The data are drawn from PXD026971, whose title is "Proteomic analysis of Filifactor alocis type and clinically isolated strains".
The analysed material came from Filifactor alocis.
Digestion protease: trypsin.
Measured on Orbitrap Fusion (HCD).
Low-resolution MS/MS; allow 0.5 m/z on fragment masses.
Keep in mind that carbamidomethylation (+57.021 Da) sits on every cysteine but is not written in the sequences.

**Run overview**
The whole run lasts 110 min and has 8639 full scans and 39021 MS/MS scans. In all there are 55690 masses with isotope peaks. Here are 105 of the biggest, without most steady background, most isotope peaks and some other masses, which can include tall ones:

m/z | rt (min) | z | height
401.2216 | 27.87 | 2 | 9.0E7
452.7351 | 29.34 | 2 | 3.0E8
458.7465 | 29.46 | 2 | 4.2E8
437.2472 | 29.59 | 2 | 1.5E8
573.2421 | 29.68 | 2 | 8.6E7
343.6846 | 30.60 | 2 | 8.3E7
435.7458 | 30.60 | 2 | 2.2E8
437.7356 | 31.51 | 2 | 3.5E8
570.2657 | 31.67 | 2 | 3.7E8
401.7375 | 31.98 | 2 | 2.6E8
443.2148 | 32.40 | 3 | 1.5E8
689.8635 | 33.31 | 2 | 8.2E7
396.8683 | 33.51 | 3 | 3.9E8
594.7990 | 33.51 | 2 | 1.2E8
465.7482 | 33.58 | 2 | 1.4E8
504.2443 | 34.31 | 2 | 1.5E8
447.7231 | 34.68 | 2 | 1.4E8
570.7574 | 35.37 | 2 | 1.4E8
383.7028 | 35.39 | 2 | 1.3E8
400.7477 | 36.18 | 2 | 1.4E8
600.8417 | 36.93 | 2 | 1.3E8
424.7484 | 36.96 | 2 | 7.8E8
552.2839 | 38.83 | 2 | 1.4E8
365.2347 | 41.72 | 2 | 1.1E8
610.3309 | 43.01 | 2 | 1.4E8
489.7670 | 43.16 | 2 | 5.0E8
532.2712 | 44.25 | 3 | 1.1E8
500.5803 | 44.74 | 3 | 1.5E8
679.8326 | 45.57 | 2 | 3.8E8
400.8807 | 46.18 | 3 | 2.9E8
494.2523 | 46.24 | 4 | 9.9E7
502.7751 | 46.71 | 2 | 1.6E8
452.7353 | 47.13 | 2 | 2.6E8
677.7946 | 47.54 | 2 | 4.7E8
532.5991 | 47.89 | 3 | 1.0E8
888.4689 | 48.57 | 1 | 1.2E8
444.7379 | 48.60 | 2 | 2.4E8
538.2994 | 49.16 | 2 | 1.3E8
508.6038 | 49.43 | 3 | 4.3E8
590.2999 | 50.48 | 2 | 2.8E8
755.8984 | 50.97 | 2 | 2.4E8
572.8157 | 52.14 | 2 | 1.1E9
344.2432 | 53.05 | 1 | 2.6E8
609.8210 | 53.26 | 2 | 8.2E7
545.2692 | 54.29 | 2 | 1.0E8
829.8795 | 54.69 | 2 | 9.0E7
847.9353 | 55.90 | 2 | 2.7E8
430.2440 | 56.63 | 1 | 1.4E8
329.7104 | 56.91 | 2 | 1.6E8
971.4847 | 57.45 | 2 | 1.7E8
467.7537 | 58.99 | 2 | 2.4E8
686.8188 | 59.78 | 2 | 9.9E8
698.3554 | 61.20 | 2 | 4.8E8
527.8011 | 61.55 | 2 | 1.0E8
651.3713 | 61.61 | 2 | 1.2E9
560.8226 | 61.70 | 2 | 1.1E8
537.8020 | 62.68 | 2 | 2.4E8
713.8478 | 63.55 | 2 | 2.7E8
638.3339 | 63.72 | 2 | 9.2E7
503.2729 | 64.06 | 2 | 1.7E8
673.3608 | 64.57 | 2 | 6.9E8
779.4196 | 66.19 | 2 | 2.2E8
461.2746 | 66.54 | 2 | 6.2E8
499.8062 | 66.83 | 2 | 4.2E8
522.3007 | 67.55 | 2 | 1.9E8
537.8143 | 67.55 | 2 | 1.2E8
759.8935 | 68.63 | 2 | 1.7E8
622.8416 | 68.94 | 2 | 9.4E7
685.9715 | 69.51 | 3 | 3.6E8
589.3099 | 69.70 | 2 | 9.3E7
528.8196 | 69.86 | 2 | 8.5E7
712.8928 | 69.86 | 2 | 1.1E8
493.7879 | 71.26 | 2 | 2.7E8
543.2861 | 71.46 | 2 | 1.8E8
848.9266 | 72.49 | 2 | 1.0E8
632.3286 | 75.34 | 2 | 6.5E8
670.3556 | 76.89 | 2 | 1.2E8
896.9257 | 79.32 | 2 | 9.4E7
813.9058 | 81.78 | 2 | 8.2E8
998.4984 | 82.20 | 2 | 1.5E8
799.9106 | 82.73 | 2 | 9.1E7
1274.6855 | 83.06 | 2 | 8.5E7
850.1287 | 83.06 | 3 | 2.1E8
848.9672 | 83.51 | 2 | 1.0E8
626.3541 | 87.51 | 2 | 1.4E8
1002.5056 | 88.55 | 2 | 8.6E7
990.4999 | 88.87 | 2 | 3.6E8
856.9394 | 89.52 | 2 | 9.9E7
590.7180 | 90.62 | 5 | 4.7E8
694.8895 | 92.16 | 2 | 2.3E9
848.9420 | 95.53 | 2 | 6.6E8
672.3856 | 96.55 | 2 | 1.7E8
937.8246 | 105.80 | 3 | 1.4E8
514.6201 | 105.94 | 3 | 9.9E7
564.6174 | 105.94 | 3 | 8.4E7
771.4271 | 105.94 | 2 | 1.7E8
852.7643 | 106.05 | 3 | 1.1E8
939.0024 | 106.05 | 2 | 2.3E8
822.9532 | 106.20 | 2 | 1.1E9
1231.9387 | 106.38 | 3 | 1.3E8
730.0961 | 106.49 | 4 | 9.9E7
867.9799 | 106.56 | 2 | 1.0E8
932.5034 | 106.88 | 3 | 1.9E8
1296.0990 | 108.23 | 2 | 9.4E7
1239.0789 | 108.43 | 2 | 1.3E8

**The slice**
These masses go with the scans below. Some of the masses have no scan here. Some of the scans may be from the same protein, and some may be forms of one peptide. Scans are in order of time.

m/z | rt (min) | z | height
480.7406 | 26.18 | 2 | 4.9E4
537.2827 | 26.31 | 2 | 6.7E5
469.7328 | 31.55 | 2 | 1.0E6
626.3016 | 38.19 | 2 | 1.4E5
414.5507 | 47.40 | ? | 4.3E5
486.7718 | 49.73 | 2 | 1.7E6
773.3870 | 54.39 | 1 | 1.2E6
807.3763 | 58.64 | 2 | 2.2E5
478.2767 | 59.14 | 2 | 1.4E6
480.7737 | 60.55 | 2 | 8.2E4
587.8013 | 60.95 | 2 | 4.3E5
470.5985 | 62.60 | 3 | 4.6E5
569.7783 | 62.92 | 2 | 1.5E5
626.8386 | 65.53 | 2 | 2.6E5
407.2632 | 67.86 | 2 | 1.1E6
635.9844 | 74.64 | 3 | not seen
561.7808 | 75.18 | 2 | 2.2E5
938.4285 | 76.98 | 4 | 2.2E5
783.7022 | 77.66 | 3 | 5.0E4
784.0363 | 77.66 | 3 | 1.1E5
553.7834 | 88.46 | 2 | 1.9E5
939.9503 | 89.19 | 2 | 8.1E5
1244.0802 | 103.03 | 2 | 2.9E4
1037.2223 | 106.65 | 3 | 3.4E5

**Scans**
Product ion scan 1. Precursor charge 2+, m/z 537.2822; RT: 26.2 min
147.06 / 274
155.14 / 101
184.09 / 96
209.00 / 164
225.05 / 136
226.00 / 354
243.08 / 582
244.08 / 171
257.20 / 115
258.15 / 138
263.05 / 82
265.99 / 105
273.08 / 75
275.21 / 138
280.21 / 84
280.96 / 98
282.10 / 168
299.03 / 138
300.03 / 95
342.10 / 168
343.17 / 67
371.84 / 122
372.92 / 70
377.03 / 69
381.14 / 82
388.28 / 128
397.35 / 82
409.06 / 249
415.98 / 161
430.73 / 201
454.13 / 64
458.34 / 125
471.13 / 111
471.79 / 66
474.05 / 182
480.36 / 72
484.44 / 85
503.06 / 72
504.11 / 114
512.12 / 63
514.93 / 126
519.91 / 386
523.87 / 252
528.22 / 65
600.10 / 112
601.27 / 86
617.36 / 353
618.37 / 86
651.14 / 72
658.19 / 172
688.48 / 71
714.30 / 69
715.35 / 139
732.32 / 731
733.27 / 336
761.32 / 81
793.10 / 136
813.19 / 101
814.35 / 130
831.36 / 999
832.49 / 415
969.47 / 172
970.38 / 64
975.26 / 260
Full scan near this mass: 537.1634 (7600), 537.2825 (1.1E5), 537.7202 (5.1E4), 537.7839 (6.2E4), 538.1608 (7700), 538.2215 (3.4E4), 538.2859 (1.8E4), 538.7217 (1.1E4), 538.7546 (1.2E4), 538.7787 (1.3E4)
Assigned peaks:
147.06: y1
275.21: y2
388.28: y3
617.36: y5
732.32: y6
831.36: y7
480.36: y8^2
243.08: b2
342.10: b3
257.20: y2-H2O
258.15: y2-NH3
714.30: y6-H2O
715.35: y6-NH3
814.35: y7-NH3
225.05: b2-H2O
226.00: b2-NH3
528.22: p-H2O^2
618.37: y5 iso1
733.27: y6 iso1
832.49: y7 iso1
Putative peptide: NQVDTQLQK (near certain)
From: Peptidase, S41 family (HMPREF0389_00522, D6GSG4)

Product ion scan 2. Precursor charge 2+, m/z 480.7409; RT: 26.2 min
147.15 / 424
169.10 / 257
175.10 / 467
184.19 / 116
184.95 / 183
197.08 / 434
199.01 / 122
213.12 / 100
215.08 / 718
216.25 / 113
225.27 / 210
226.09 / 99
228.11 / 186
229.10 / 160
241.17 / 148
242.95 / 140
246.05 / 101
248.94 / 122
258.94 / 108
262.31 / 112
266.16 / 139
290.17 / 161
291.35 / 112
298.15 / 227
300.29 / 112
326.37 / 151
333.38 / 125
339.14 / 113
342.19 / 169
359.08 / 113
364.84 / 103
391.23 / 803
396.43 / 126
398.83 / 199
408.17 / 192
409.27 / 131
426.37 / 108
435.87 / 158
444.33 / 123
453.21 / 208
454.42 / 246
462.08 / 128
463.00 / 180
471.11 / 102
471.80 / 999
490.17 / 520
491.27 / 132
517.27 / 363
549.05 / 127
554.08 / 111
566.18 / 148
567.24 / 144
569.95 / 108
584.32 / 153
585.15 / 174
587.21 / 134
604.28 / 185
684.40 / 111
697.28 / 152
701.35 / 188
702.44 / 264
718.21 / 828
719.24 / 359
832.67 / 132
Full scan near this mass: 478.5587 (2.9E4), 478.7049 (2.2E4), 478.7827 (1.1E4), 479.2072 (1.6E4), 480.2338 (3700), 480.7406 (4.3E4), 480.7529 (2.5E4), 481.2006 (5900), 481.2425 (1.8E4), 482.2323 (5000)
Assigned peaks:
175.10: y1
290.17: y2
391.23: y3
490.17: y4
604.28: y5
718.21: y6
242.95: b2
471.11: b4
339.14: b3-H2O
453.21: b4-H2O
215.08: a2
471.80: p-H2O^2
491.27: y4 iso1
719.24: y6 iso1
Putative peptide: ELNNVTDR (near certain)
From: Penicillin-binding protein, transpeptidase domain protein (HMPREF0389_00555, D6GSJ7)

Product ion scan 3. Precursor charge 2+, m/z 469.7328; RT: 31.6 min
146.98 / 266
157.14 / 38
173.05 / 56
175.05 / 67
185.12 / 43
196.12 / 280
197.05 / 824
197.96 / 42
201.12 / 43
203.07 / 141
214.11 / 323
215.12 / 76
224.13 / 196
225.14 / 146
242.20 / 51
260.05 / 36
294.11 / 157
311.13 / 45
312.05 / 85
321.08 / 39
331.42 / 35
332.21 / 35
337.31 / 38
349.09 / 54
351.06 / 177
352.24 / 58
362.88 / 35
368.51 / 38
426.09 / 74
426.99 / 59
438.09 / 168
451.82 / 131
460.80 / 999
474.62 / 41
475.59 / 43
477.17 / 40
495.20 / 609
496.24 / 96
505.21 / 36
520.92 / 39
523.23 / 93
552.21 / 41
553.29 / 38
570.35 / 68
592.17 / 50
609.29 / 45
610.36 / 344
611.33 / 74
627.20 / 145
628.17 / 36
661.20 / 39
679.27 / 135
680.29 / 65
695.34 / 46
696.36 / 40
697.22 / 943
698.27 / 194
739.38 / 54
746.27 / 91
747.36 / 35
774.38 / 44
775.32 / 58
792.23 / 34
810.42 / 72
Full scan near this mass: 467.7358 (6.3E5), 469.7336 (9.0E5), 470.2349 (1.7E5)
Assigned peaks:
146.98: y1
294.11: y2
351.06: y3
438.09: y4
495.20: y5
610.36: y6
697.22: y7
349.09: y7^2
242.20: b2
792.23: b8
477.17: y5-H2O
592.17: y6-H2O
679.27: y7-H2O
224.13: b2-H2O
311.13: b3-H2O
312.05: b3-NH3
426.09: b4-H2O
627.20: b7-H2O
775.32: b8-NH3
214.11: a2
460.80: p-H2O^2
352.24: y3 iso1
496.24: y5 iso1
611.33: y6 iso1
698.27: y7 iso1
Putative peptide: QLSDGSGFK (near certain)
From: Peptidase, S41 family (HMPREF0389_00522, D6GSG4)

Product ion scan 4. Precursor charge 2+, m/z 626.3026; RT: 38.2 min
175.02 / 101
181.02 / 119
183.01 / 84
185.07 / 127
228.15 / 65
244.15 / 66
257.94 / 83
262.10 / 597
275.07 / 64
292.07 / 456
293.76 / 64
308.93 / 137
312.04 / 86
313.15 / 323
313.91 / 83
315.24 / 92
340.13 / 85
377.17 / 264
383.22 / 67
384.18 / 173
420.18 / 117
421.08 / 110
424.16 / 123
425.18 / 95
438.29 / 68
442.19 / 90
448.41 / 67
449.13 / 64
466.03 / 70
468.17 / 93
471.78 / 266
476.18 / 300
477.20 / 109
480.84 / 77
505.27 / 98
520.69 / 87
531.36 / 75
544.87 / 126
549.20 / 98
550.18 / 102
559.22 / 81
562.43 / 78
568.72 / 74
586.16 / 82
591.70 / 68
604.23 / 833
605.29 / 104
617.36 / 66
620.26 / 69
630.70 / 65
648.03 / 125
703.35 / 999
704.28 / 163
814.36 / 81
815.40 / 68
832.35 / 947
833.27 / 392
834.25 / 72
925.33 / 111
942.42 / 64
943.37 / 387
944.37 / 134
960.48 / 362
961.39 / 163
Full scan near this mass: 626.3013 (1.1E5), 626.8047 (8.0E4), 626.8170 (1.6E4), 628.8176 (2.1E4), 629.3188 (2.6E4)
Assigned peaks:
175.02: y1
262.10: y2
377.17: y3
476.18: y4
604.23: y5
703.35: y6
832.35: y7
960.48: y8
480.84: y8^2
562.43: y9^2
292.07: b3
420.18: b4
549.20: b5
244.15: y2-H2O
814.36: y7-H2O
942.42: y8-H2O
943.37: y8-NH3
620.26: a6
617.36: p-H2O^2
477.20: y4 iso1
605.29: y5 iso1
704.28: y6 iso1
833.27: y7 iso1
944.37: y8-NH3 iso1
961.39: y8 iso1
Putative peptide: AGYQEVQVDSR (near certain)
From: Penicillin-binding protein, transpeptidase domain protein (HMPREF0389_00555, D6GSJ7)

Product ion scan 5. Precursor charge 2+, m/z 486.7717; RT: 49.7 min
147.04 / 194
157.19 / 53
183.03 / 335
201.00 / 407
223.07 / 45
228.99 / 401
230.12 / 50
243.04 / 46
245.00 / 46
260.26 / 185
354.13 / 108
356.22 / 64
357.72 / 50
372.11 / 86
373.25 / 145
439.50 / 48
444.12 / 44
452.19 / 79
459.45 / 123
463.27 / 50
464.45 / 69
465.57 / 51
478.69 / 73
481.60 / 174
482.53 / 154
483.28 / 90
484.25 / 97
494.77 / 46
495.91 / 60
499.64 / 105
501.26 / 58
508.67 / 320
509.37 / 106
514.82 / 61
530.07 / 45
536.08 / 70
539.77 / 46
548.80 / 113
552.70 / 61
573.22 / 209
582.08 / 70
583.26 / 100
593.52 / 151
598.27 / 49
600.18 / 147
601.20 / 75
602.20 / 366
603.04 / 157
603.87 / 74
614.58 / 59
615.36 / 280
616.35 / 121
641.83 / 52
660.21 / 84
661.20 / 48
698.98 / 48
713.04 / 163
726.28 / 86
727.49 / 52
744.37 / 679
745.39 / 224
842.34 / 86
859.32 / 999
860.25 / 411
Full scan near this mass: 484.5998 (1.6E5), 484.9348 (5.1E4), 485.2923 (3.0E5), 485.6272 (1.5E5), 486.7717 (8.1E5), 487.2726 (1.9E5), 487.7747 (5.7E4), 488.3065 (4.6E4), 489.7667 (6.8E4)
Assigned peaks:
147.04: y1
260.26: y2
373.25: y3
501.26: y4
615.36: y5
744.37: y6
859.32: y7
228.99: b2
600.18: b5
356.22: y3-NH3
484.25: y4-NH3
598.27: y5-NH3
842.34: y7-NH3
583.26: b5-NH3
201.00: a2
444.12: a4
601.20: b5 iso1
616.35: y5 iso1
745.39: y6 iso1
860.25: y7 iso1
Putative peptide: LDENQLLK (near certain)
From: Peptidase, S41 family (HMPREF0389_00522, D6GSG4)

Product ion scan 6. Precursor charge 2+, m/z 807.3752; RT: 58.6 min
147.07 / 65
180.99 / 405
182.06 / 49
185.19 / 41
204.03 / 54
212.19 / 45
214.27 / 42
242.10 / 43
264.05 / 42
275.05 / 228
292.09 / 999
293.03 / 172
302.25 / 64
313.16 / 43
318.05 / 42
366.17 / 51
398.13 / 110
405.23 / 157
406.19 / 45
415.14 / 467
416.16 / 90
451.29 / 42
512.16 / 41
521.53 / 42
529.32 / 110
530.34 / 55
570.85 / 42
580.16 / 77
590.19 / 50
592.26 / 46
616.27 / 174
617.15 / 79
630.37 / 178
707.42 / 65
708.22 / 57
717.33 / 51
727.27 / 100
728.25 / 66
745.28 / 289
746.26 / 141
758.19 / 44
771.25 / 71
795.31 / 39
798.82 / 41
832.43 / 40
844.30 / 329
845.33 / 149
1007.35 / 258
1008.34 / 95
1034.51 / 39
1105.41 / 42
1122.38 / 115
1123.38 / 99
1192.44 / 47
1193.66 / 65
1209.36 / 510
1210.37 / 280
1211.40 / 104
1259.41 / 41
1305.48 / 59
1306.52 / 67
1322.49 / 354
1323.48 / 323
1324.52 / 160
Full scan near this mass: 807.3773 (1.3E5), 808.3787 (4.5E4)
Assigned peaks:
147.07: y1
204.03: y2
318.05: y3
415.14: y4
529.32: y5
616.27: y6
745.28: y7
844.30: y8
1007.35: y9
1122.38: y10
1209.36: y11
1322.49: y12
292.09: b2
405.23: b3
398.13: y4-NH3
512.16: y5-NH3
727.27: y7-H2O
1105.41: y10-NH3
1192.44: y11-NH3
1305.48: y12-NH3
275.05: b2-NH3
590.19: b5-NH3
264.05: a2
406.19: b3 iso1
416.16: y4 iso1
617.15: y6 iso1
746.26: y7 iso1
845.33: y8 iso1
1008.34: y9 iso1
1123.38: y10 iso1
1210.37: y11 iso1
1323.48: y12 iso1
Putative peptide: YQLSDYVESNPNGK (near certain)
From: Peptidase, S41 family (HMPREF0389_00522, D6GSG4)

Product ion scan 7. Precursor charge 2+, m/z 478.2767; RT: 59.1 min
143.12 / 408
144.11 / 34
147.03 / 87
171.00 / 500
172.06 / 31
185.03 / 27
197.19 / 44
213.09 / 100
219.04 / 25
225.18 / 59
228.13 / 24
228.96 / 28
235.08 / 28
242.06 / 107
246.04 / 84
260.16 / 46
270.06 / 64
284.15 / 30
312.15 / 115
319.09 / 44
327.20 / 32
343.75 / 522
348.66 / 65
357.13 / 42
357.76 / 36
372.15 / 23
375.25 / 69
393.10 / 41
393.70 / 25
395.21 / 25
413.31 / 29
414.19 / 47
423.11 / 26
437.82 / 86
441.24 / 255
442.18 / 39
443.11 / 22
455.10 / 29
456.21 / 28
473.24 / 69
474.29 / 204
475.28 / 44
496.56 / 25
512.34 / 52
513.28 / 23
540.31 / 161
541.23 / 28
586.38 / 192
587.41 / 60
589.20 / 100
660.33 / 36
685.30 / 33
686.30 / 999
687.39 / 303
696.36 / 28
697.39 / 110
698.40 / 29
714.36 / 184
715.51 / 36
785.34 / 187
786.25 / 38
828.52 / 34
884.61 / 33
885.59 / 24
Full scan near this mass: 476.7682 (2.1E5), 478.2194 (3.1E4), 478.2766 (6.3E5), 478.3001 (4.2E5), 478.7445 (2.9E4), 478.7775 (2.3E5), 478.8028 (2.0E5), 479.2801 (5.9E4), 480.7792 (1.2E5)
Assigned peaks:
147.03: y1
246.04: y2
375.25: y3
474.29: y4
589.20: y5
686.30: y6
343.75: y6^2
785.34: y7
393.10: y7^2
171.00: b2
270.06: b3
228.13: y2-H2O
357.13: y3-H2O
143.12: a2
242.06: a3
475.28: y4 iso1
687.39: y6 iso1
786.25: y7 iso1
Putative peptide: GIVPDVEVK (near certain)
From: Peptidase, S41 family (HMPREF0389_00522, D6GSG4)

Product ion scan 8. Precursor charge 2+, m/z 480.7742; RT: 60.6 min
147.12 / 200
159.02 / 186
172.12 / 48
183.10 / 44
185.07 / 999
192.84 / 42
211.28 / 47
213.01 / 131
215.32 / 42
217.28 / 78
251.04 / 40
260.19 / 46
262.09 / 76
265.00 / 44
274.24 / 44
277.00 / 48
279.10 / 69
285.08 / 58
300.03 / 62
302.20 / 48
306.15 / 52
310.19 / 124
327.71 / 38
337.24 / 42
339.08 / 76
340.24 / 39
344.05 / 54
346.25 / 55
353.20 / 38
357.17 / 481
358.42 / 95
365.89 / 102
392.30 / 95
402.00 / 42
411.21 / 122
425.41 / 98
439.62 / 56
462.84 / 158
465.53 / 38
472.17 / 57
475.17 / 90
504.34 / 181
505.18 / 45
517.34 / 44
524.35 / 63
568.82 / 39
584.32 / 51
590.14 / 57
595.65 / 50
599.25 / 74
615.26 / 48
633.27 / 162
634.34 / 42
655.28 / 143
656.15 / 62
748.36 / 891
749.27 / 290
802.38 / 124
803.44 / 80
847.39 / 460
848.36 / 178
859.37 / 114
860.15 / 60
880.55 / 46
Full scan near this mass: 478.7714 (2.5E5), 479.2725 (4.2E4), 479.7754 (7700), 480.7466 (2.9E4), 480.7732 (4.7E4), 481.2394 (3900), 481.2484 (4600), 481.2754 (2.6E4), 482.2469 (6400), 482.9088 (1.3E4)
Assigned peaks:
147.12: y1
260.19: y2
357.17: y3
504.34: y4
633.27: y5
748.36: y6
847.39: y7
213.01: b2
615.26: y5-H2O
310.19: b3-H2O
185.07: a2
505.18: y4 iso1
634.34: y5 iso1
749.27: y6 iso1
848.36: y7 iso1
Putative peptide: IVDEFPIK (near certain)
From: Penicillin-binding protein, transpeptidase domain protein (HMPREF0389_00555, D6GSJ7)

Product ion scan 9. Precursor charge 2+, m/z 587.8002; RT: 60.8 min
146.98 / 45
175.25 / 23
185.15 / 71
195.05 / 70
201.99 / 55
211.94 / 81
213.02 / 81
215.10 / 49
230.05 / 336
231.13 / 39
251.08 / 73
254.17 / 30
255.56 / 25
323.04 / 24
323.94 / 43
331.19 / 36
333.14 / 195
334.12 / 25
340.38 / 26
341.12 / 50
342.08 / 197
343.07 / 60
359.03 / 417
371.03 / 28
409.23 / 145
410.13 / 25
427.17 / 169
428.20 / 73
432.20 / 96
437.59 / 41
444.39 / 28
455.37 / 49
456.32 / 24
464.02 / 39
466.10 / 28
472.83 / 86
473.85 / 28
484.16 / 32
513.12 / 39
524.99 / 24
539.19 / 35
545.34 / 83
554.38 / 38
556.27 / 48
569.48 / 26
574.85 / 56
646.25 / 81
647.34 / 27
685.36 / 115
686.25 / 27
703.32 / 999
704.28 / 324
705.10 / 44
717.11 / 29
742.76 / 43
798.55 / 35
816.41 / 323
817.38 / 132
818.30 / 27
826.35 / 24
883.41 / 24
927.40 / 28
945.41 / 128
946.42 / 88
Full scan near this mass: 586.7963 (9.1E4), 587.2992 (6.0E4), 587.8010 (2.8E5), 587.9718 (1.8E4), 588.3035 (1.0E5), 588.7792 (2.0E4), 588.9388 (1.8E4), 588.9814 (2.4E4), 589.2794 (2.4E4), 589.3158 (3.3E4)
Assigned peaks:
146.98: y1
333.14: y3
432.20: y4
545.34: y5
646.25: y6
703.32: y7
816.41: y8
409.23: y8^2
945.41: y9
230.05: b2
359.03: b3
685.36: y7-H2O
927.40: y9-H2O
211.94: b2-H2O
213.02: b2-NH3
341.12: b3-H2O
342.08: b3-NH3
201.99: a2
647.34: y6 iso1
704.28: y7 iso1
817.38: y8 iso1
946.42: y9 iso1
Putative peptide: DNEIGTLVGEK (near certain)
From: Peptidase, S41 family (HMPREF0389_00522, D6GSG4)

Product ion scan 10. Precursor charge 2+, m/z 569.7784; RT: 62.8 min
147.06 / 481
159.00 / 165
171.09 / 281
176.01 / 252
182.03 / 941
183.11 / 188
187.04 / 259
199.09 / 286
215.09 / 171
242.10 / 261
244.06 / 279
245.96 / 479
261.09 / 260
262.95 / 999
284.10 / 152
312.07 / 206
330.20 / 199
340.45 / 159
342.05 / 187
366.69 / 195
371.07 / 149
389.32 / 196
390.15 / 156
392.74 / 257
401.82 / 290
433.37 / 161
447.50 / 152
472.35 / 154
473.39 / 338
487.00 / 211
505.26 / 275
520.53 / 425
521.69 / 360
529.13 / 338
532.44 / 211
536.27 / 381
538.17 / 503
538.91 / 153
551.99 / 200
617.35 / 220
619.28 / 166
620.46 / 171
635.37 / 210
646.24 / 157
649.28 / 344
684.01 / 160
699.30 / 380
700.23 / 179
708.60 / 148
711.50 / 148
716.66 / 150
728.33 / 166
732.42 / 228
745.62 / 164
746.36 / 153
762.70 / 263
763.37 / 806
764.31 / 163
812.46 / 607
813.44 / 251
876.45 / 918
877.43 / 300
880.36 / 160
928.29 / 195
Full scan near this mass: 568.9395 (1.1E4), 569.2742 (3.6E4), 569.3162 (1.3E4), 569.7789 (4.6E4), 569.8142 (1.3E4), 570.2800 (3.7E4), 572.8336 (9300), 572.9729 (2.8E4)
Assigned peaks:
147.06: y1
389.32: y3
536.27: y4
649.28: y5
763.37: y6
876.45: y7
262.95: b2
242.10: y2-H2O
746.36: y6-NH3
764.31: y6 iso1
877.43: y7 iso1
Putative peptide: DM[Oxidation]LNLM[Oxidation]ELK (near certain)
From: Peptidase, S41 family (HMPREF0389_00522, D6GSG4)

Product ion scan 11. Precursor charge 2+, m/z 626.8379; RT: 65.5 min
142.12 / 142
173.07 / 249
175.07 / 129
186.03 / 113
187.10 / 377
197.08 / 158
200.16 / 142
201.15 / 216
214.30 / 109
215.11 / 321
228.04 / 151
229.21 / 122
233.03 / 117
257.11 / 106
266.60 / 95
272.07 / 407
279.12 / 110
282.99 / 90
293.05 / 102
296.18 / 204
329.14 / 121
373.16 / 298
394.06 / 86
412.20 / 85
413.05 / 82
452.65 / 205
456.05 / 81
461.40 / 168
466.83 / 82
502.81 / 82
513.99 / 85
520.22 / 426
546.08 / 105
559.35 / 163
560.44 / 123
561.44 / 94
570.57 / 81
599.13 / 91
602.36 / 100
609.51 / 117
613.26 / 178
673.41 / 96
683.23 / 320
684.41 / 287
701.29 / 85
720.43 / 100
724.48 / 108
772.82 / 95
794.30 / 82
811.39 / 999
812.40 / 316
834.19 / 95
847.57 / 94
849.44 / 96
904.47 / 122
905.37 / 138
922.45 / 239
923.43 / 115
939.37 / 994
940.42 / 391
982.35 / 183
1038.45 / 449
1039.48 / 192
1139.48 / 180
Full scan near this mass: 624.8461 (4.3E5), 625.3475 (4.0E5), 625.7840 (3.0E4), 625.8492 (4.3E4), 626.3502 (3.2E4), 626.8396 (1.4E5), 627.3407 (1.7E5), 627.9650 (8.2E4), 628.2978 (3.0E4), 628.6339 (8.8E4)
Assigned peaks:
175.07: y1
272.07: y2
373.16: y3
520.22: y4
683.23: y5
811.39: y6
939.37: y7
1038.45: y8
1139.48: y9
215.11: b2
794.30: y6-NH3
197.08: b2-H2O
296.18: b3-H2O
187.10: a2
812.40: y6 iso1
940.42: y7 iso1
1039.48: y8 iso1
Putative peptide: LTVQQYFTPR (near certain)
From: Peptidase, S41 family (HMPREF0389_00522, D6GSG4)

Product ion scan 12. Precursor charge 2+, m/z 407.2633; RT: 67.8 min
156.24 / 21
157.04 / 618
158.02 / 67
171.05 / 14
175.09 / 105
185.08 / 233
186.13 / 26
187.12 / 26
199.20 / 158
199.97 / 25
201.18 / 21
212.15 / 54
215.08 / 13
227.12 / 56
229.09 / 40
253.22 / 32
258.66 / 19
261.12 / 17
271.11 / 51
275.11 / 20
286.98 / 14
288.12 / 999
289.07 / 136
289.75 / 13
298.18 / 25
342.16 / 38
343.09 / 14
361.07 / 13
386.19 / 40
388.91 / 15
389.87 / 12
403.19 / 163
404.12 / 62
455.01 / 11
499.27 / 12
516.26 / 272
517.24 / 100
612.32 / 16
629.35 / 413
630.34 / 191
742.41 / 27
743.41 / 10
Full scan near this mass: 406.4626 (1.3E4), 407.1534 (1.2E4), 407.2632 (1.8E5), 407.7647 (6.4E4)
Assigned peaks:
175.09: y1
288.12: y2
403.19: y3
516.26: y4
629.35: y5
742.41: y6
185.08: b2
298.18: b3
271.11: y2-NH3
386.19: y3-NH3
157.04: a2 or y1-H2O
404.12: y3 iso1
517.24: y4 iso1
630.34: y5 iso1
743.41: y6 iso1
Putative peptide: ALIIDLR (near certain)
From: Peptidase, S41 family (HMPREF0389_00522, D6GSG4)

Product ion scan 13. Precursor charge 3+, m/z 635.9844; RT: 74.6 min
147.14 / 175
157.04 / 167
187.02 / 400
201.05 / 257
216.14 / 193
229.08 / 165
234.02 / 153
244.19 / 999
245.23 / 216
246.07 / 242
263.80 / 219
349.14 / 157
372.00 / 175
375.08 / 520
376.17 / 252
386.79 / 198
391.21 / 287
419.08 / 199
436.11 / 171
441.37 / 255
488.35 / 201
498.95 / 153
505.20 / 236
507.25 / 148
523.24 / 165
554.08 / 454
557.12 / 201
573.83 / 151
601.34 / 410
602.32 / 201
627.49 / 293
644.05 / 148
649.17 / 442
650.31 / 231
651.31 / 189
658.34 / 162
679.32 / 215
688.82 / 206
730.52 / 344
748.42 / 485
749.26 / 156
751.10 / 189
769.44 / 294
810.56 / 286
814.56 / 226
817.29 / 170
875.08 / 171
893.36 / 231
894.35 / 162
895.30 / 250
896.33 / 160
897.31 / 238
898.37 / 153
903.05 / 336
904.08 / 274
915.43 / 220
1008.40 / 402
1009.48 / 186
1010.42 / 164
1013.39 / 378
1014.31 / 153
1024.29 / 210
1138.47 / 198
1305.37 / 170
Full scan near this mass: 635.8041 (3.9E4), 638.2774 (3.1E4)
Assigned peaks:
147.14: y1
244.19: y2
375.08: y3
488.35: y4
601.34: y5
730.52: y6
893.36: y7
1008.40: y8
505.20: y8^2
769.44: b7
1013.39: b9
507.25: b9^2
1305.37: b11
229.08: b2-H2O
554.08: y14^3 or b5
602.32: y5 iso1
894.35: y7 iso1
1009.48: y8 iso1
1014.31: b9 iso1
Putative peptide: FVHGISQEDYELLMPK (near certain)
From: Penicillin-binding protein, transpeptidase domain protein (HMPREF0389_00555, D6GSJ7)

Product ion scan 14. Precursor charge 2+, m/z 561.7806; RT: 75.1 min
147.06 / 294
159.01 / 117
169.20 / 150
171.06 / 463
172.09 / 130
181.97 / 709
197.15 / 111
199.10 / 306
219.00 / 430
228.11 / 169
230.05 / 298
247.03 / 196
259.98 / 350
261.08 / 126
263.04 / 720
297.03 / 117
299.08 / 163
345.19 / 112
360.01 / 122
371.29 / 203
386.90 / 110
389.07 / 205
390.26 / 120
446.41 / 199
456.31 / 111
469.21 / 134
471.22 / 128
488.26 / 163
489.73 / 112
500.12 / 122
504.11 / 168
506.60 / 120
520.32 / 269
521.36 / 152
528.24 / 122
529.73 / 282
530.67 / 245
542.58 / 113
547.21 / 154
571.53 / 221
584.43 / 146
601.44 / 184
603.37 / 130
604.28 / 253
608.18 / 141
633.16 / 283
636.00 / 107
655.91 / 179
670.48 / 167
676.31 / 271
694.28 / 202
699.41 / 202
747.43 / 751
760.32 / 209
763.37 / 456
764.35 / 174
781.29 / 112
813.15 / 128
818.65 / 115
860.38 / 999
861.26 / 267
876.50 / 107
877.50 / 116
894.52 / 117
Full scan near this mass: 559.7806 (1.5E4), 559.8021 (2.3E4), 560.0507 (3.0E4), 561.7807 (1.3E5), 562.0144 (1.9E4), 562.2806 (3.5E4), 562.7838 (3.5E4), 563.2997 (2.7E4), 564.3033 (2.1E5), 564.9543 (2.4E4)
Against scan 10, the neutral mass is about 16.00 Da lighter. The peaks in common include scan 10's b2, y1 and y3. Shifted by that mass: scan 10's y4 to 520.32, y5 to 633.16, y6 to 747.43, y7 to 860.38.
Assigned peaks:
147.06: y1
259.98: y2
389.07: y3
520.32: y4
633.16: y5
747.43: y6
860.38: y7
263.04: b2
603.37: b5
861.26: y7 iso1
Putative peptide: DM[Oxidation]LNLMELK (near certain)
From: Peptidase, S41 family (HMPREF0389_00522, D6GSG4)

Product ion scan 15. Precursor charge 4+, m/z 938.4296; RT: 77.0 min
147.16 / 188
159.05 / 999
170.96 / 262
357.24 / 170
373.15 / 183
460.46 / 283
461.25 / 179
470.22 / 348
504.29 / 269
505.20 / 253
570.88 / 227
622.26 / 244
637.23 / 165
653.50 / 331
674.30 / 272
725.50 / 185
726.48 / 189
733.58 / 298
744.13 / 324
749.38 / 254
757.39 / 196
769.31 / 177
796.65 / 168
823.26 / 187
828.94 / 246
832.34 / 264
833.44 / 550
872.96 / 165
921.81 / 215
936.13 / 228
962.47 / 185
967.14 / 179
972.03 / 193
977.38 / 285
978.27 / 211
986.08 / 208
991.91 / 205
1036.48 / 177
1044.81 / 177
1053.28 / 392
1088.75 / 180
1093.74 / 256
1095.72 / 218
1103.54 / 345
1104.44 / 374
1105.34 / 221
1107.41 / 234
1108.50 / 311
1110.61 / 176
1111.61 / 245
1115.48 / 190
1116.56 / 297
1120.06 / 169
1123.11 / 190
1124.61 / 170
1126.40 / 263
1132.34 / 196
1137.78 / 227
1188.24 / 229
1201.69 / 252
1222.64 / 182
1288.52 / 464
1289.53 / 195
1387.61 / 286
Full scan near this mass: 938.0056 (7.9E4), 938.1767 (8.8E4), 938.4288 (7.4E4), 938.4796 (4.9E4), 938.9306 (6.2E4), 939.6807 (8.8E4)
Assigned peaks: no assignments
Putative peptide: no confident match

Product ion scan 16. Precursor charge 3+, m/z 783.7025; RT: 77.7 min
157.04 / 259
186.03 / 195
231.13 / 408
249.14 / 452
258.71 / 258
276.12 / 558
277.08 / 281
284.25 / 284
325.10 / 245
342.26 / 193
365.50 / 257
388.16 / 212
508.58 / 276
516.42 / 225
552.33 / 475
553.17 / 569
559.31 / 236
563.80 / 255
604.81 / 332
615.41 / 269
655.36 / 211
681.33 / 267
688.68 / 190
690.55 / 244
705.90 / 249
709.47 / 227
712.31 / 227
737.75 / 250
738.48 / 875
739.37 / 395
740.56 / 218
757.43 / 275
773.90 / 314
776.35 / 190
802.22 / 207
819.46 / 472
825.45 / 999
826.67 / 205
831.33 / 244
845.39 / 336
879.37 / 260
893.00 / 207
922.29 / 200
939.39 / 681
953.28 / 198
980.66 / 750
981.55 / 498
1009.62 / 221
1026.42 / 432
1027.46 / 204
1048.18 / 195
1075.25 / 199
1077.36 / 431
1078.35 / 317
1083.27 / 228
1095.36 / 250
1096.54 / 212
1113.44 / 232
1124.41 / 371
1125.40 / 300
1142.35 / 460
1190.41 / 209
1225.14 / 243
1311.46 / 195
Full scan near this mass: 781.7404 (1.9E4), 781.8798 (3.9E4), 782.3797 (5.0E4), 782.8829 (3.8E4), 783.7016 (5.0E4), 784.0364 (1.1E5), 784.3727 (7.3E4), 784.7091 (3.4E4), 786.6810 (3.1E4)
Assigned peaks:
276.12: y2
552.33: y4
681.33: y5
738.48: y6
825.45: y7
939.39: y8
1026.42: y9
1095.36: b9
604.81: b10^2
705.90: b12^2
157.04: y1-H2O
249.14: a2
980.66: y17^2 or b8
739.37: y6 iso1
1027.46: y9 iso1
1096.54: b9 iso1
Putative peptide: EFLADKFEDIDSNSGEYITR (near certain)
From: Penicillin-binding protein, transpeptidase domain protein (HMPREF0389_00555, D6GSJ7)

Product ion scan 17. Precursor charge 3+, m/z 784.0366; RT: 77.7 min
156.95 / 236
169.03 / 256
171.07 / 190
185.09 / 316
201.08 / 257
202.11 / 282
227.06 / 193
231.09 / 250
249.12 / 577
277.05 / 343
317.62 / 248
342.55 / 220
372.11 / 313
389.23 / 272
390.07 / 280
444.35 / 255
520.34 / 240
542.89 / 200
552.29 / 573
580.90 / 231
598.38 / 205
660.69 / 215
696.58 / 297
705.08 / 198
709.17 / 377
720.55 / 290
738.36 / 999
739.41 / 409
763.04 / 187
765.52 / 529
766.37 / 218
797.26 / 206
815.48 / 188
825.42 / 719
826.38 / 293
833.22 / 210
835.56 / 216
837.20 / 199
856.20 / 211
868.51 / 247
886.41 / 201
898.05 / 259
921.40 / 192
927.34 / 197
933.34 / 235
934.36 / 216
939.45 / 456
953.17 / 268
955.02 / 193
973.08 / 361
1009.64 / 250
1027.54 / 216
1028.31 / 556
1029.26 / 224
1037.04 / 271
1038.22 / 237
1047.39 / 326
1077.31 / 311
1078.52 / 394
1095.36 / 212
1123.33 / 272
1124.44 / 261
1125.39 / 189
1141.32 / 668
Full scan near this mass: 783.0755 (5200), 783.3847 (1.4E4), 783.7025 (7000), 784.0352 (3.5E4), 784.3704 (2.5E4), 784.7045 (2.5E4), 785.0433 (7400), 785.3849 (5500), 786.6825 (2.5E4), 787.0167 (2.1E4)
Assigned peaks:
389.23: y3
552.29: y4
738.36: y6
825.42: y7
939.45: y8
1037.04: y18^2
277.05: b2
390.07: b3
1095.36: b9
763.04: b13^2
921.40: y8-H2O
249.12: a2
739.41: y6 iso1
826.38: y7 iso1
Putative peptide: EFLADKFEDIDSNSGEYITR at M+1 (near certain)
From: Penicillin-binding protein, transpeptidase domain protein (HMPREF0389_00555, D6GSJ7)

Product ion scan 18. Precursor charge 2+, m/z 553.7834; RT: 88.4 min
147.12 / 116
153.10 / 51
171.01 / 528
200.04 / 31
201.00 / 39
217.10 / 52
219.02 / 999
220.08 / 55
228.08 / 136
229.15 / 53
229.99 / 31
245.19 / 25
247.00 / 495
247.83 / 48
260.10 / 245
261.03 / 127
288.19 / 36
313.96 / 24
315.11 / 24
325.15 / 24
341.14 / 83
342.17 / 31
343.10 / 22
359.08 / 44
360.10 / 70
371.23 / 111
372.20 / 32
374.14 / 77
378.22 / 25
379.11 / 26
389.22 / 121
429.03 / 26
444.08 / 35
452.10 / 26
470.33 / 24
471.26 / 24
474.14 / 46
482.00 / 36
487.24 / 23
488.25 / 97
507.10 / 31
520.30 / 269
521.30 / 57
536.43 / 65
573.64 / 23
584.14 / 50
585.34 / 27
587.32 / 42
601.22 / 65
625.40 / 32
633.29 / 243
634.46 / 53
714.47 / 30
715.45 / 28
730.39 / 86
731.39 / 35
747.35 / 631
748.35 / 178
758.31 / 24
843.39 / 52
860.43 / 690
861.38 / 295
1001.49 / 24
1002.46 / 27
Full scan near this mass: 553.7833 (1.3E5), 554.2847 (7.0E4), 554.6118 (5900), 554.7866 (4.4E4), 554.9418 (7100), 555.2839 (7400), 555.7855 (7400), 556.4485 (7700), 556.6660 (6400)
Compared with scan 14, the neutral mass is about 15.99 Da lighter. The peaks in common include that scan's y1, y2, y3, y4, y5, y6 and y7. Shifted by that mass: scan 14's b2 to 247.00, b5 to 587.32.
Assigned peaks:
147.12: y1
260.10: y2
389.22: y3
520.30: y4
633.29: y5
747.35: y6
374.14: y6^2
860.43: y7
247.00: b2
360.10: b3
474.14: b4
587.32: b5
371.23: y3-H2O
730.39: y6-NH3
843.39: y7-NH3
219.02: a2
521.30: y4 iso1
634.46: y5 iso1
731.39: y6-NH3 iso1
748.35: y6 iso1
861.38: y7 iso1
Putative peptide: DMLNLMELK (near certain)
From: Peptidase, S41 family (HMPREF0389_00522, D6GSG4)

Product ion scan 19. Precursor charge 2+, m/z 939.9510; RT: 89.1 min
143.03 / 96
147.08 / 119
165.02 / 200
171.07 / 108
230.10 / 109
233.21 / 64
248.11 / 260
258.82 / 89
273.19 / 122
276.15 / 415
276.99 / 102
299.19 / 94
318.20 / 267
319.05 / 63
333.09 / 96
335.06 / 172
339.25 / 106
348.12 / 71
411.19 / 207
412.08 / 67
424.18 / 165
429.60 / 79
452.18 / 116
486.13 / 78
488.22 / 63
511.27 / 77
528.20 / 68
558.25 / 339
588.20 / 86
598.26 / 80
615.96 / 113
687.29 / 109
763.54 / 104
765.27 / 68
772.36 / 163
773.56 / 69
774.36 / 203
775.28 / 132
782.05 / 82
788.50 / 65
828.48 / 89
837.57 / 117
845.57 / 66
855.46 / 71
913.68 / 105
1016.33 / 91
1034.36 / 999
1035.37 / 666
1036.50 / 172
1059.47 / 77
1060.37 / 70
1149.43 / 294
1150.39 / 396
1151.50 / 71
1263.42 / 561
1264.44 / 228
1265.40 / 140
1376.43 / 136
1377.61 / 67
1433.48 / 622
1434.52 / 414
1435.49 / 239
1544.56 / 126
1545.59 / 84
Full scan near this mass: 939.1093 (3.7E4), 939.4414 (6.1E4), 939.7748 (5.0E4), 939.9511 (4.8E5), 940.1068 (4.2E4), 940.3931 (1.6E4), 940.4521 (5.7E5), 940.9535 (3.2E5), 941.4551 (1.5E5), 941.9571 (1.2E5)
Assigned peaks:
147.08: y1
248.11: y2
411.19: y3
558.25: y4
687.29: y5
774.36: y6
1034.36: y8
1149.43: y9
1263.42: y10
1376.43: y11
1433.48: y12
171.07: b2
318.20: b3
845.57: b8
230.10: y2-H2O
1016.33: y8-H2O
1544.56: y13-NH3
772.36: y13-H2O^2
486.13: b5-NH3
598.26: b6-H2O
143.03: a2
588.20: a6
412.08: y3 iso1
775.28: y6 iso1
1035.37: y8 iso1
1264.44: y10 iso1
1377.61: y11 iso1
1434.52: y12 iso1
1545.59: y13-NH3 iso1
Putative peptide: GLFQGLNDPYSEFYTK (near certain)
From: Peptidase, S41 family (HMPREF0389_00522, D6GSG4)

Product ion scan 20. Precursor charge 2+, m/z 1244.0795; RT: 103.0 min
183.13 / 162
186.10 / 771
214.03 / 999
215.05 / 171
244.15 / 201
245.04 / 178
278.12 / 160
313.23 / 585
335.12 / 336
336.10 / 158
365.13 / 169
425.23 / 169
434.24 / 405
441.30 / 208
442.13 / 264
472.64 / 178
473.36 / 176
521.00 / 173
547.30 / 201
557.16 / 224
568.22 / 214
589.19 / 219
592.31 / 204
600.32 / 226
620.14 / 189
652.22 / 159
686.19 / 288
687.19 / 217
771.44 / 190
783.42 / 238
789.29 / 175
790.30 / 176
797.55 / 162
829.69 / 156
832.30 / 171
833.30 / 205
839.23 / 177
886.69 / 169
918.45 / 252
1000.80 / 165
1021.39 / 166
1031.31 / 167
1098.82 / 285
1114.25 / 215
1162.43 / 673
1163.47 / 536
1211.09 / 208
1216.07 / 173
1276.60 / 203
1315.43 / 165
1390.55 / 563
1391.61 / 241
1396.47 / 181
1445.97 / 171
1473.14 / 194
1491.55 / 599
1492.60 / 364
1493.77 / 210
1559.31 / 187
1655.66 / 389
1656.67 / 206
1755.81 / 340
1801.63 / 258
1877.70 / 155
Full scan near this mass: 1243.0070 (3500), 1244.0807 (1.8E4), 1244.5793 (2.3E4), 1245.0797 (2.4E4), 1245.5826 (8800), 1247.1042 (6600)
Assigned peaks:
278.12: y2
335.12: y3
434.24: y4
547.30: y5
789.29: y7
918.45: y8
1162.43: y10
1390.55: y12
1491.55: y13
1801.63: y15
214.03: b2
313.23: b3
442.13: b4
557.16: b5
686.19: b6
833.30: b7
771.44: y7-H2O
425.23: b4-NH3
186.10: a2
1163.47: y10 iso1
1391.61: y12 iso1
1492.60: y13 iso1
Putative peptide: NVVEDEFYTDIDEEELIVGMK (near certain)
From: Peptidase, S41 family (HMPREF0389_00522, D6GSG4)

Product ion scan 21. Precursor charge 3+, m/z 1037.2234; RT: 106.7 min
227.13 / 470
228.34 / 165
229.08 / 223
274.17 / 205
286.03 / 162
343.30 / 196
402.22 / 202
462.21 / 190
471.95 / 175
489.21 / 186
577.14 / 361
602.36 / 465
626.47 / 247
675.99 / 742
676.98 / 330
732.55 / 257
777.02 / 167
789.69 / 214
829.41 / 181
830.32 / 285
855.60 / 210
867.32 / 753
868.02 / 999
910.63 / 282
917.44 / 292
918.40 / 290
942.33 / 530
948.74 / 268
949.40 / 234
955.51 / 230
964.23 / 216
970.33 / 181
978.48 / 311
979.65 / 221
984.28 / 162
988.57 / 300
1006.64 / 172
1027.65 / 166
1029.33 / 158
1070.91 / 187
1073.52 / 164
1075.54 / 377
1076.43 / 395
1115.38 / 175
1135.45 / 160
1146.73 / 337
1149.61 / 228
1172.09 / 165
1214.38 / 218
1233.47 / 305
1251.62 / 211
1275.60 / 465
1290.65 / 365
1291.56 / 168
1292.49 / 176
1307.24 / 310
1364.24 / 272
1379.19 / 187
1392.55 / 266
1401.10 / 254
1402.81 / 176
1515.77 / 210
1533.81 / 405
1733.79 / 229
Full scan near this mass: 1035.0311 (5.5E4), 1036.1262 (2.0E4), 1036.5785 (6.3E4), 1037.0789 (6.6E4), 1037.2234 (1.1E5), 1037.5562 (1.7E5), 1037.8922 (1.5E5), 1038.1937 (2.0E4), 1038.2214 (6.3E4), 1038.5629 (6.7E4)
Assigned peaks:
274.17: y2
402.22: y4
489.21: y5
602.36: y6
830.32: y8
917.44: y9
988.57: y10
1075.54: y11
1146.73: y12
1233.47: y13
1290.65: y14
1533.81: y16
829.41: b8
942.33: b9
471.95: b9^2
577.14: b11^2
1251.62: b12
626.47: b12^2
675.99: b13^2
732.55: b14^2
910.63: b17^2
1515.77: y16-H2O
227.13: b2-NH3
1291.56: y14 iso1
Putative peptide: SRDGGELNIPLVVLINEGSASASEVLSGAVR (near certain)
From: Peptidase, S41 family (HMPREF0389_00522, D6GSG4)

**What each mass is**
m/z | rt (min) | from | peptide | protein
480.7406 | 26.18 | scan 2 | ELNNVTDR | Penicillin-binding protein, transpeptidase domain protein (D6GSJ7)
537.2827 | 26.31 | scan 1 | NQVDTQLQK | Peptidase, S41 family (D6GSG4)
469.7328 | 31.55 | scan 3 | QLSDGSGFK | Peptidase, S41 family (D6GSG4)
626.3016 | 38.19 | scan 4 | AGYQEVQVDSR | Penicillin-binding protein, transpeptidase domain protein (D6GSJ7)
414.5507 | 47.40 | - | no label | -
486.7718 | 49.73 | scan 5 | LDENQLLK | Peptidase, S41 family (D6GSG4)
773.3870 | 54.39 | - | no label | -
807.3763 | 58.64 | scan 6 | YQLSDYVESNPNGK | Peptidase, S41 family (D6GSG4)
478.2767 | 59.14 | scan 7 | GIVPDVEVK | Peptidase, S41 family (D6GSG4)
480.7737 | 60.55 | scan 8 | IVDEFPIK | Penicillin-binding protein, transpeptidase domain protein (D6GSJ7)
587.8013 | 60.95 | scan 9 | DNEIGTLVGEK | Peptidase, S41 family (D6GSG4)
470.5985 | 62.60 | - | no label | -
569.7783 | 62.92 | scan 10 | DM[Oxidation]LNLM[Oxidation]ELK | Peptidase, S41 family (D6GSG4)
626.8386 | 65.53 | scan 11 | LTVQQYFTPR | Peptidase, S41 family (D6GSG4)
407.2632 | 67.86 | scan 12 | ALIIDLR | Peptidase, S41 family (D6GSG4)
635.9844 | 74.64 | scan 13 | FVHGISQEDYELLMPK | Penicillin-binding protein, transpeptidase domain protein (D6GSJ7)
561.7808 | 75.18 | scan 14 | DM[Oxidation]LNLMELK | Peptidase, S41 family (D6GSG4)
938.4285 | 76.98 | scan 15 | no label | -
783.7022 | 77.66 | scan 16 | EFLADKFEDIDSNSGEYITR | Penicillin-binding protein, transpeptidase domain protein (D6GSJ7)
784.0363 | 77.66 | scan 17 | EFLADKFEDIDSNSGEYITR at M+1 | Penicillin-binding protein, transpeptidase domain protein (D6GSJ7)
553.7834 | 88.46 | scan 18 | DMLNLMELK | Peptidase, S41 family (D6GSG4)
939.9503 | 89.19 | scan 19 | GLFQGLNDPYSEFYTK | Peptidase, S41 family (D6GSG4)
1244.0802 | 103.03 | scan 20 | NVVEDEFYTDIDEEELIVGMK | Peptidase, S41 family (D6GSG4)
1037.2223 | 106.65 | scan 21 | SRDGGELNIPLVVLINEGSASASEVLSGAVR | Peptidase, S41 family (D6GSG4)

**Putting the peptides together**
- Scans 1, 3, 5, 6, 7, 9, 10, 11, 12, 14, 18, 19, 20 and 21: 12 peptides of Peptidase, S41 family (HMPREF0389_00522, D6GSG4). These scans cover residues 26-69, 71-86, 240-246, 284-325, 337-355 and 363-388 of its 400 residues.
- Scans 2, 4, 8, 13, 16 and 17: 5 peptides of Penicillin-binding protein, transpeptidase domain protein (HMPREF0389_00555, D6GSJ7). These scans cover residues 107-114, 348-358, 453-468, 625-644 and 674-681 of its 938 residues.